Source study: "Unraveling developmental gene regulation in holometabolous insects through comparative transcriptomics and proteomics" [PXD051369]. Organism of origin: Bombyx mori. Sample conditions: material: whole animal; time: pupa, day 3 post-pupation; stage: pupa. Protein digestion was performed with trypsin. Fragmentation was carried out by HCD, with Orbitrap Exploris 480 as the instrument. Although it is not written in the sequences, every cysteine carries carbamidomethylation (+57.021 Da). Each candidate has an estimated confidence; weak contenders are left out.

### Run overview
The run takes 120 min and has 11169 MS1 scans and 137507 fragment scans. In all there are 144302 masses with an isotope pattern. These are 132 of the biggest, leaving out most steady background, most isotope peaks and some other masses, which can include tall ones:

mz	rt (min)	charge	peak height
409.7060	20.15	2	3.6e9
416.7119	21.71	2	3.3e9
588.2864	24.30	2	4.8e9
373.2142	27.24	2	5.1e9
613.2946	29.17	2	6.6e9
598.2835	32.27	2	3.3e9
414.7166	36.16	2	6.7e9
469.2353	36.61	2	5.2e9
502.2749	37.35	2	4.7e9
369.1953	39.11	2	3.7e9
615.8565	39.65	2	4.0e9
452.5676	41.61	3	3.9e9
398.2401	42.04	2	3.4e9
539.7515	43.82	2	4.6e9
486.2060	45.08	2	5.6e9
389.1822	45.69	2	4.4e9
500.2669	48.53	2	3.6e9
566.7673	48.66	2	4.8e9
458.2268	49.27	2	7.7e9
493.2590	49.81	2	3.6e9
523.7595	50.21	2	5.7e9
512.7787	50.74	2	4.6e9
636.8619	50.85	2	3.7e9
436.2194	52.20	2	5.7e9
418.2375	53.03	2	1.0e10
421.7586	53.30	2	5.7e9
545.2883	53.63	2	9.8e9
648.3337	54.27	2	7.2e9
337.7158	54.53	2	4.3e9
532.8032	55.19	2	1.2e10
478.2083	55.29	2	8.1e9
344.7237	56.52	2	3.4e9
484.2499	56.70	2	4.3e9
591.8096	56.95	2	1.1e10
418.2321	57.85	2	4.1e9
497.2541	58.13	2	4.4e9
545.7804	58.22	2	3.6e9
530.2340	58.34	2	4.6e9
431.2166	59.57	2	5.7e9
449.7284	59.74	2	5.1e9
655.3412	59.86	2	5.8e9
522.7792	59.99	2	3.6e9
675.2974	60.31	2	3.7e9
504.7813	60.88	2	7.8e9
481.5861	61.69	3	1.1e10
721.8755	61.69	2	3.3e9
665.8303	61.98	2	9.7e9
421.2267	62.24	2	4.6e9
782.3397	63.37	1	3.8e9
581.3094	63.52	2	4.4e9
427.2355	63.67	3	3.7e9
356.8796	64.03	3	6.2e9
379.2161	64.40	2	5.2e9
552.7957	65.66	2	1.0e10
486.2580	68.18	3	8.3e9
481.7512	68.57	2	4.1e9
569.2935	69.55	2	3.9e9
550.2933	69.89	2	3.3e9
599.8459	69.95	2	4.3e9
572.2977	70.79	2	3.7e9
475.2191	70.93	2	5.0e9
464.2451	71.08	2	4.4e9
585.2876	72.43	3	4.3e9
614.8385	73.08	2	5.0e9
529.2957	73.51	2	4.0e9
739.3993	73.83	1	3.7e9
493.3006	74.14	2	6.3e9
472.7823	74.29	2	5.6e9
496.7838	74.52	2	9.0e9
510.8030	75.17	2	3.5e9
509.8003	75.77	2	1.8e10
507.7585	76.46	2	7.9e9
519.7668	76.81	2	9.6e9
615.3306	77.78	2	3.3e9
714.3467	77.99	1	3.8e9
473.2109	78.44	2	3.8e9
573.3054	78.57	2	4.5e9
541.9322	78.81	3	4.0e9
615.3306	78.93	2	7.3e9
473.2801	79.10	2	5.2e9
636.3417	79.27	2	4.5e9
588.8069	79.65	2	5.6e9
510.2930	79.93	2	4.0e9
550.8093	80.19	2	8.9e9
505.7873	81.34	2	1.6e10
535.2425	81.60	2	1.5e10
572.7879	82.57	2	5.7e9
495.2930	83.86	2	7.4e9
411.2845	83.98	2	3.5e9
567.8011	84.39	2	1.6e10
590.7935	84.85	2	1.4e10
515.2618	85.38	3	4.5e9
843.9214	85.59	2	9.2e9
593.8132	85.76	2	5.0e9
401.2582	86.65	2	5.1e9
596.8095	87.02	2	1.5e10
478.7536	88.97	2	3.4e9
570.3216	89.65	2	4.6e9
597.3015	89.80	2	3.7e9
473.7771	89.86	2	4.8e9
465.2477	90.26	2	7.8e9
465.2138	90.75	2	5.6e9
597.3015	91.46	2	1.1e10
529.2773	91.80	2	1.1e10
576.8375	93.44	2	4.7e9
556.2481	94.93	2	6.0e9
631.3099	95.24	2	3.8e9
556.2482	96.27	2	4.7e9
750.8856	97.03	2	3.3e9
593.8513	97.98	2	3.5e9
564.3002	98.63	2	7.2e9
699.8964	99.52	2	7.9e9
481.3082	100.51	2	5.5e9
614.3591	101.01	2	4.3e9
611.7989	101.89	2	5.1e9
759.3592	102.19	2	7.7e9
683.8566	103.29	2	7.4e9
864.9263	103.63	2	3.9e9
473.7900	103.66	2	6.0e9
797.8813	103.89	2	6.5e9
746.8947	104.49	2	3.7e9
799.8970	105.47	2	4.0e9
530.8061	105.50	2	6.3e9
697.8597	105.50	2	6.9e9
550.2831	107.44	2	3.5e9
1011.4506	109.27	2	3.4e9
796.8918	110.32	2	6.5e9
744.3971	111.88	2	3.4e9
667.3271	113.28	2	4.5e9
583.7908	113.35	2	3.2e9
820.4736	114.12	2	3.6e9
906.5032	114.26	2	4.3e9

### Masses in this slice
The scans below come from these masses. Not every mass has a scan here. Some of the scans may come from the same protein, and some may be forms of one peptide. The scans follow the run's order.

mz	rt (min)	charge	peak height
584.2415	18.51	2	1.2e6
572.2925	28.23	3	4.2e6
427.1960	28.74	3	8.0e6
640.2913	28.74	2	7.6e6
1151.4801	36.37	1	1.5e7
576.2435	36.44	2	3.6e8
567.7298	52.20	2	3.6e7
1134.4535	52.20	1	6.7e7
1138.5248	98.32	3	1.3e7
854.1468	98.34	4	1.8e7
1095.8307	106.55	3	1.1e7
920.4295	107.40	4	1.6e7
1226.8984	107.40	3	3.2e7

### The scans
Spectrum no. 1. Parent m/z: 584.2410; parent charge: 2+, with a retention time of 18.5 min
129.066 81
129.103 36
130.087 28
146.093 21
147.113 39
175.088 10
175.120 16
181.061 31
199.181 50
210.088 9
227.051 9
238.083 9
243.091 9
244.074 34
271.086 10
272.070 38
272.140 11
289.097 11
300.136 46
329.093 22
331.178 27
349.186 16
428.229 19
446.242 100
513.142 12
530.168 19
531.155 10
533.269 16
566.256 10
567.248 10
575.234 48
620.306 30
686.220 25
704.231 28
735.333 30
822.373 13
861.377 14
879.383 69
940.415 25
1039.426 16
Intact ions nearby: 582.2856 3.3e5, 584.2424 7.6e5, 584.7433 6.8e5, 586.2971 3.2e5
Ion assignments: 446.242 = y3, 879.383 = y8, 575.234 = p-H2O++, 300.136 = internal PW[Oxidation], 147.113 = y1, 272.070 = b2-NH3, 129.103 = y1-H2O, 735.333 = y6, 620.306 = y5, 704.231 = b7-H2O, 130.087 = y1-NH3, 331.178 = y2-H2O, 329.093 = b3-NH3, 530.168 = b5-H2O, 428.229 = y3-H2O, 533.269 = y4, 349.186 = y2, 1039.426 = y9, 861.377 = y8-H2O, 822.373 = y7, 289.097 = b2, 272.140 = internal PW[Oxidation]-CO, 531.155 = b5-NH3, 271.086 = b2-H2O
Rank 1: QCGSDSSPW[Oxidation]K
Reliability: 75%
Protein: Transferrin (692564, O97158), if the peptide is right

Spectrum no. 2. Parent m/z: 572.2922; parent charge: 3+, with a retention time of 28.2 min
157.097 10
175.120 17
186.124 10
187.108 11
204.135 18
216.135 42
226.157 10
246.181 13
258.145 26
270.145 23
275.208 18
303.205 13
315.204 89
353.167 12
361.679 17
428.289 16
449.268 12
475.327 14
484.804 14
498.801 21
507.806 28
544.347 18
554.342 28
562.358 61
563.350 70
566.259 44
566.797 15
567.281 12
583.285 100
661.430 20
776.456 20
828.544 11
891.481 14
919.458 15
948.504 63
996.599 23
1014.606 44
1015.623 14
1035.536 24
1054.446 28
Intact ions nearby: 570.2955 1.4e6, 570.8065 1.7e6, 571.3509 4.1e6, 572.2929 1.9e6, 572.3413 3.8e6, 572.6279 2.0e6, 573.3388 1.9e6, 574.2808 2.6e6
Ion assignments: 583.285 = b5, 948.504 = y9, 562.358 = y5, 566.259 = b5-NH3, 1054.446 = b10, 1035.536 = y10, 661.430 = y6, 776.456 = y7, 544.347 = y5-H2O, 275.208 = y2, 566.797 = y11++, 475.327 = y4, 891.481 = y8, 187.108 = internal VS, 226.157 = b2
Rank 1: KPENNPSGDDVSSLKK
Reliability: 99%
Protein: Transferrin (692564, O97158)

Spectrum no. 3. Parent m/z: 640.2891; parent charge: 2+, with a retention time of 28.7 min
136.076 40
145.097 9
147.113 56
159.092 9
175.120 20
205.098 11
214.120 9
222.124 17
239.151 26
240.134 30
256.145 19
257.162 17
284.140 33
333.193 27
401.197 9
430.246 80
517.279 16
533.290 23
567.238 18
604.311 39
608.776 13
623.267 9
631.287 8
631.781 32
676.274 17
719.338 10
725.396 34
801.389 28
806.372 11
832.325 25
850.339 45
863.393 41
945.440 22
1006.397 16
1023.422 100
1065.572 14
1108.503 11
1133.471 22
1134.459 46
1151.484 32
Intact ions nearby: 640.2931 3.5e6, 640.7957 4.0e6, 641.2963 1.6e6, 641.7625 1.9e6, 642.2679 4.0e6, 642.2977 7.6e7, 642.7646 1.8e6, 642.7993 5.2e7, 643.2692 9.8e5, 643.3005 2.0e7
Ion assignments: 1023.422 = y9, 430.246 = y3, 147.113 = y1, 1134.459 = y10-NH3, 850.339 = b8, 863.393 = y8, 604.311 = y5, 284.140 = internal PW, 631.781 = p-NH3++, 1151.484 = y10, 240.134 = b2-NH3, 333.193 = y2, 239.151 = b2-H2O, 832.325 = b8-H2O, 1133.471 = b10, 256.145 = internal PW-CO, 567.238 = b10++, 676.274 = b6, 257.162 = b2, 1006.397 = y9-NH3, 517.279 = y4, 806.372 = y7, 719.338 = y6, 159.092 = immonium W, 631.287 = p-H2O++
Rank 1: KQCGSDSSPWK
Reliability: 99%
Protein: Transferrin (692564, O97158)

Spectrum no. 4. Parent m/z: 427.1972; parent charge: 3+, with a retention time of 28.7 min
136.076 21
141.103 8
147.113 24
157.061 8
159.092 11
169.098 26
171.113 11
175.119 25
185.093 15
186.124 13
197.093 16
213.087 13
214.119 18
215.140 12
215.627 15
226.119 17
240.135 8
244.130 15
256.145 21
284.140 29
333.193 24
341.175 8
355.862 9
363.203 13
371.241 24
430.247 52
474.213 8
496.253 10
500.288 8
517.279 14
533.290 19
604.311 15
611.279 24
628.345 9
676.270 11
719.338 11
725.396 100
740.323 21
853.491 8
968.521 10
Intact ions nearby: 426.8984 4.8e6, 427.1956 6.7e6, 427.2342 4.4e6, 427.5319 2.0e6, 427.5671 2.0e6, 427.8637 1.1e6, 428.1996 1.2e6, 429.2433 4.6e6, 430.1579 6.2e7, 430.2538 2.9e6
The same neutral mass as scan 3, at another charge and at about the same time. The peaks in common include that scan's b6, y1, y2, y3, y4, y5 and y6.
Ion assignments: 430.247 = y3, 147.113 = y1, 333.193 = y2, 215.627 = y3++, 604.311 = y5, 517.279 = y4, 719.338 = y6, 676.270 = b6, 159.092 = immonium W, 240.135 = b2-NH3, 474.213 = b4
Rank 1: KQCGSDSSPWK
Reliability: 99%
Protein: Transferrin (692564, O97158)
Probably mixed in: VNPDKPQEPVR, 3+, precursor 426.90. Ions: 175.119 = y1, 214.119 = b2, 371.241 = y3, 500.288 = y4, 628.345 = y5, 725.396 = y6, 853.491 = y7, 968.521 = y8

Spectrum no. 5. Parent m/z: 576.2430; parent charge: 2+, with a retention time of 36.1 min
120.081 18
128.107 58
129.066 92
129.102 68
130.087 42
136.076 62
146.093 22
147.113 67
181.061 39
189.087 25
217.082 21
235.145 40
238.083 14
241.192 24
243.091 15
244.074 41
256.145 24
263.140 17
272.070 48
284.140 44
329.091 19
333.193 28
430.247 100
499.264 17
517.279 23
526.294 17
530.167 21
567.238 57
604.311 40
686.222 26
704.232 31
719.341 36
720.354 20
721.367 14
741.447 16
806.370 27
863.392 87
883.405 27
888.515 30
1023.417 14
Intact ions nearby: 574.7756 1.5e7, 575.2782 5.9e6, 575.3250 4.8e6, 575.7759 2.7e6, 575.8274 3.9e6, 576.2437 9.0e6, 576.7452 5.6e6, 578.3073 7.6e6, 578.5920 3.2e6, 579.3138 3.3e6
Compared with scan 3, the neutral mass is about 128.09 Da lighter. Shared peaks include that scan's y2, y3, y4, y5, y6, y7, y8 and y9.
Ion assignments: 430.247 = y3, 863.392 = y8, 129.102 = y1-H2O, 147.113 = y1, 567.238 = p-H2O++, 272.070 = b2-NH3, 284.140 = internal PW, 130.087 = y1-NH3, 604.311 = y5, 719.341 = y6, 704.232 = b7-H2O, 333.193 = y2, 806.370 = y7, 256.145 = internal PW-CO, 517.279 = y4, 530.167 = b5-H2O, 329.091 = b3-NH3, 499.264 = y4-H2O, 1023.417 = y9
Rank 1: QCGSDSSPWK
Reliability: 99%
Protein: Transferrin (692564, O97158)

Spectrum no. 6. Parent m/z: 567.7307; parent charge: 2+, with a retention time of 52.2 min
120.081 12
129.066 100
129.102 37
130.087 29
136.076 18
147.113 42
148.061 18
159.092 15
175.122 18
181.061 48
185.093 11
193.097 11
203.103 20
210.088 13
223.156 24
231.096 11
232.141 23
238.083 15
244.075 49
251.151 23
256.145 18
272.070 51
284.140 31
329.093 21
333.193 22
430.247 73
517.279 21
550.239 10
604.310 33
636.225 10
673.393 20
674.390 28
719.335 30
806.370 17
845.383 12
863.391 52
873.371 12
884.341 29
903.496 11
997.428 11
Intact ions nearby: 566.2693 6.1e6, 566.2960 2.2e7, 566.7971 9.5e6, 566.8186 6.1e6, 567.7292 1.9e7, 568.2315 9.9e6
Compared with scan 5, the neutral mass is about 17.02 Da lighter. Recurring here: that scan's y1, y2, y3, y4, y5, y6, y7 and y8.
Ion assignments: 430.247 = y3, 863.391 = y8, 272.070 = b2, 244.075 = a2, 147.113 = y1, 129.102 = y1-H2O, 604.310 = y5, 284.140 = internal PW, 719.335 = y6, 130.087 = y1-NH3, 333.193 = y2, 329.093 = b3, 517.279 = y4, 256.145 = internal PW-CO, 806.370 = y7, 159.092 = immonium W, 845.383 = y8-H2O, 185.093 = internal SP
Rank 1: [Gln->pyro-Glu]-QCGSDSSPWK
Reliability: 99%
Protein: Transferrin (692564, O97158)

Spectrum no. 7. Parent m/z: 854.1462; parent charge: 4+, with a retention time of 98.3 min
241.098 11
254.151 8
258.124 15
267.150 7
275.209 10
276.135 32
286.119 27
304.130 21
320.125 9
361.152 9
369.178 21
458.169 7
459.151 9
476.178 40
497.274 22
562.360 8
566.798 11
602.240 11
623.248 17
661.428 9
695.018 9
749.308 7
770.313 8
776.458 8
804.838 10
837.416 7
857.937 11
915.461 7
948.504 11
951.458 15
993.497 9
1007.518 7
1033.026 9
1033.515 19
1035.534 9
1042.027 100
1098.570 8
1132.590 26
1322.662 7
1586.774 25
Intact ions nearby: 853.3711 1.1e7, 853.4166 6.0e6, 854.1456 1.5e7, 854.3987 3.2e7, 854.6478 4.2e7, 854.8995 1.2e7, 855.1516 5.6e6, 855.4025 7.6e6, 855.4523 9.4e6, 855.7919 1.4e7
Compared with scan 2, the neutral mass is about 1698.70 Da heavier. Recurring here: that scan's y2, y5, y6, y7, y9, y10 and y11++.
Ion assignments: 1042.027 = y20++, 476.178 = b4, 276.135 = a2, 286.119 = b2-H2O, 1132.590 = y11, 1586.774 = y15, 497.274 = internal PGVDK, 369.178 = internal PGVD, 304.130 = b2, 1033.515 = y20-NH3++, 623.248 = b5, 566.798 = y11++, 857.937 = y16++, 948.504 = y9, 275.209 = y2, 361.152 = b3, 320.125 = internal FGD, 993.497 = y19++, 695.018 = y20+++, 661.428 = y6, 1033.026 = y20-H2O++, 459.151 = b4-NH3, 1035.534 = y10, 254.151 = internal PGV, 770.313 = b6, 776.458 = y7, 1098.570 = y21++, 562.360 = y5, 458.169 = b4-H2O
Rank 1: [Acetyl]-NFGDFFSGGSCLPGVDKPENNPSGDDVSSLKK
Reliability: 90%
Protein: Transferrin (692564, O97158)

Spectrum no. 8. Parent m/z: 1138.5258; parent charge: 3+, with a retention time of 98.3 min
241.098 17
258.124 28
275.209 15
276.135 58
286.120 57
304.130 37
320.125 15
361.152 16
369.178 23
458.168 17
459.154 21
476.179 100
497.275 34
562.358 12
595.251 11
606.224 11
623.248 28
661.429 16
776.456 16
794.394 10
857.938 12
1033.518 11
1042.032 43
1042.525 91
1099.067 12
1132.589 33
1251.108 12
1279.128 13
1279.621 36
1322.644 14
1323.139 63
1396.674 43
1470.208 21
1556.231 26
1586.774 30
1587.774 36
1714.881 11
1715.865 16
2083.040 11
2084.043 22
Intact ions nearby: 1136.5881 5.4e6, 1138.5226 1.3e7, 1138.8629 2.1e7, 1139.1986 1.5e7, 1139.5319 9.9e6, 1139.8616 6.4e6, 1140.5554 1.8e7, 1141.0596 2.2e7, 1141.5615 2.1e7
Ion assignments: 476.179 = b4, 1042.525 = y20++ 13C, 276.135 = a2, 286.120 = b2-H2O, 1042.032 = y20++, 304.130 = b2, 1587.774 = y15 13C, 1279.621 = y25++ 13C, 497.275 = internal PGVDK, 1132.589 = y11, 1586.774 = y15, 623.248 = b5, 369.178 = internal PGVD, 2084.043 = y20 13C, 459.154 = b4-NH3, 458.168 = b4-H2O, 776.456 = y7, 361.152 = b3, 661.429 = y6, 275.209 = y2, 320.125 = internal FGD, 1322.644 = y26++, 1279.128 = y25++, 562.358 = y5, 857.938 = y16++, 1033.518 = y20-NH3++, 2083.040 = y20, 595.251 = a5, 606.224 = b5-NH3, 1714.881 = y16
Rank 1: [Acetyl]-NFGDFFSGGSCLPGVDKPENNPSGDDVSSLKK
Reliability: 30%
Protein: Transferrin (692564, O97158), if the peptide is right

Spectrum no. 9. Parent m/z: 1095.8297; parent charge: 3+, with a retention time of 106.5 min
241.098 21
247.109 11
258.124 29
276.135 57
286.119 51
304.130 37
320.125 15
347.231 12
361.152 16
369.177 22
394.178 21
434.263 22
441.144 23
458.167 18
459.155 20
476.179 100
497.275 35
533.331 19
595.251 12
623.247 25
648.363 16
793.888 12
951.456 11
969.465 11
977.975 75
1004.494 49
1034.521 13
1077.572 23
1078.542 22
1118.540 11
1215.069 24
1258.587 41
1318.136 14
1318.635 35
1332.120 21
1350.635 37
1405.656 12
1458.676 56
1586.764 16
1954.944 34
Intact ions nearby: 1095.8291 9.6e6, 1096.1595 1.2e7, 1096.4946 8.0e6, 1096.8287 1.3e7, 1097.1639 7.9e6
Relative to scan 7, the neutral mass is about 128.09 Da lighter. Recurring here: that scan's b2, b3, b4 and b5. Moved by the same mass: scan 7's y5 to 434.263 (y4 here), y6 to 533.331 (y5 here), y7 to 648.363 (y6 here), y11 to 1004.494 (y10 here), y15 to 1458.676 (y14 here).
Ion assignments: 476.179 = b4, 977.975 = y19++, 276.135 = a2, 1458.676 = y14, 286.119 = b2-H2O, 1004.494 = y10, 1258.587 = y25++, 304.130 = b2, 497.275 = internal PGVDK, 1954.944 = y19, 623.247 = b5, 1215.069 = y24++, 369.177 = internal PGVD, 434.263 = y4, 1332.120 = y26++, 459.155 = b4-NH3, 533.331 = y5, 458.167 = b4-H2O, 361.152 = b3, 648.363 = y6, 1586.764 = y15, 320.125 = internal FGD, 1034.521 = y20++, 1405.656 = y27++, 347.231 = y3, 793.888 = y15++, 595.251 = a5, 969.465 = y19-NH3++, 1118.540 = y11
Rank 1: [Acetyl]-NFGDFFSGGSCLPGVDKPENNPSGDDVSSLK
Reliability: 80%
Protein: Transferrin (692564, O97158), if the peptide is right

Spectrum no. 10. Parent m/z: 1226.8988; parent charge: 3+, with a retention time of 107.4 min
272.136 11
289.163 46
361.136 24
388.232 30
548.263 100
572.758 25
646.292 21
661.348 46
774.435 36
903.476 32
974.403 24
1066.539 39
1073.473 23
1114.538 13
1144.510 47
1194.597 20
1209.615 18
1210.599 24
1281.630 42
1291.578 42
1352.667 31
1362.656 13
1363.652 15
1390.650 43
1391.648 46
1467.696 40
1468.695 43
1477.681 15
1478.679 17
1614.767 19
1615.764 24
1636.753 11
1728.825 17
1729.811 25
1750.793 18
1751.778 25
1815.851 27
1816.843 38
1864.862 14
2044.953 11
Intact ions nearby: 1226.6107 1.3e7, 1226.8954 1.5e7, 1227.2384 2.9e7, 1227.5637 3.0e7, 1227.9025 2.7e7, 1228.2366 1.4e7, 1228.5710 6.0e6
Ion assignments: 548.263 = y4, 1144.510 = b10, 1391.648 = b12 13C, 661.348 = y5, 289.163 = y2, 1390.650 = b12, 1468.695 = y12 13C, 1281.630 = y10, 1291.578 = b11, 1467.696 = y12, 1066.539 = y8, 1816.843 = y15 13C, 774.435 = y6, 903.476 = y7, 1352.667 = y11, 388.232 = y3, 1815.851 = y15, 572.758 = b10++, 1615.764 = y13 13C, 361.136 = internal SSAD, 974.403 = b8, 1073.473 = b9, 646.292 = b11++, 1194.597 = y9, 1614.767 = y13, 1478.679 = b13 13C, 1477.681 = b13, 1363.652 = a12 13C, 1362.656 = a12, 272.136 = y2-NH3
Rank 1: CLQEDRGDVAFVSSADLSNFDASQYELLCVNR
Reliability: 99%
Protein: Transferrin (692564, O97158)

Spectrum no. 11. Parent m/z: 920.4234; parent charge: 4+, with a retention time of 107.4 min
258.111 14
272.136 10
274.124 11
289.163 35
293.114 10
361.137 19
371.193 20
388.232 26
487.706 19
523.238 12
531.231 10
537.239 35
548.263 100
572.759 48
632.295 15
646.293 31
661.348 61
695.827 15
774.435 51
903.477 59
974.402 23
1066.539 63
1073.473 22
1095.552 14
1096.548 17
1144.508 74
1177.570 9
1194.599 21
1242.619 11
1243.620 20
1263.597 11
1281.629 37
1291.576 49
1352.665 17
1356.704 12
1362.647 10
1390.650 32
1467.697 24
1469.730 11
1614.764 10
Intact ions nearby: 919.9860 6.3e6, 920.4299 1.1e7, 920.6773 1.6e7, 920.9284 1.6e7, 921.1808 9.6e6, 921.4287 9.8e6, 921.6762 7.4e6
The same neutral mass as scan 10, in a different charge state and at about the same time. The peaks in common include that scan's y6, y7, y8, y9, y10, y11, y12 and y13.
Ion assignments: 548.263 = y4, 1144.508 = b10, 1066.539 = y8, 661.348 = y5, 903.477 = y7, 774.435 = y6, 1291.576 = b11, 572.759 = b10++, 1281.629 = y10, 537.239 = b9++, 289.163 = y2, 1390.650 = b12, 646.293 = b11++, 388.232 = y3, 1467.697 = y12, 974.402 = b8, 1073.473 = b9, 1194.599 = y9, 371.193 = internal LQE, 361.137 = internal SSAD, 487.706 = b8++, 1352.665 = y11, 695.827 = b12++, 258.111 = internal QE, 274.124 = b2, 1614.764 = y13, 1362.647 = a12, 293.114 = internal YE, 272.136 = y2-NH3, 1177.570 = y9-NH3
Rank 1: CLQEDRGDVAFVSSADLSNFDASQYELLCVNR
Reliability: 99%
Protein: Transferrin (692564, O97158)

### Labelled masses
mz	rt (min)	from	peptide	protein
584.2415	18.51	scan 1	QCGSDSSPW[Oxidation]K (uncertain)	Transferrin (O97158), if the peptide is right
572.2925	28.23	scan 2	KPENNPSGDDVSSLKK	Transferrin (O97158)
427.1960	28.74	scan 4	KQCGSDSSPWK	Transferrin (O97158)
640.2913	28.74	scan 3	KQCGSDSSPWK	Transferrin (O97158)
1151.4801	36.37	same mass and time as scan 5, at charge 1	QCGSDSSPWK	Transferrin (O97158)
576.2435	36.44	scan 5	QCGSDSSPWK	Transferrin (O97158)
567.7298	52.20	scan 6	[Gln->pyro-Glu]-QCGSDSSPWK	Transferrin (O97158)
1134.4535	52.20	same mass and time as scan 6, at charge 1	[Gln->pyro-Glu]-QCGSDSSPWK	Transferrin (O97158)
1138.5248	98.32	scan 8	[Acetyl]-NFGDFFSGGSCLPGVDKPENNPSGDDVSSLKK (only a guess)	Transferrin (O97158), if the peptide is right
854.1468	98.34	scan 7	[Acetyl]-NFGDFFSGGSCLPGVDKPENNPSGDDVSSLKK	Transferrin (O97158)
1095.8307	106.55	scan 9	[Acetyl]-NFGDFFSGGSCLPGVDKPENNPSGDDVSSLK (uncertain)	Transferrin (O97158), if the peptide is right
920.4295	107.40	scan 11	CLQEDRGDVAFVSSADLSNFDASQYELLCVNR	Transferrin (O97158)
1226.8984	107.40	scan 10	CLQEDRGDVAFVSSADLSNFDASQYELLCVNR	Transferrin (O97158)

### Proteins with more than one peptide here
- Scans 2, 3, 4, 5, 6, 7, 10 and 11: 5 peptides of Transferrin (692564, O97158). These scans cover residues 509-582 of its 681 residues. Scans 1, 8 and 9 may belong here too.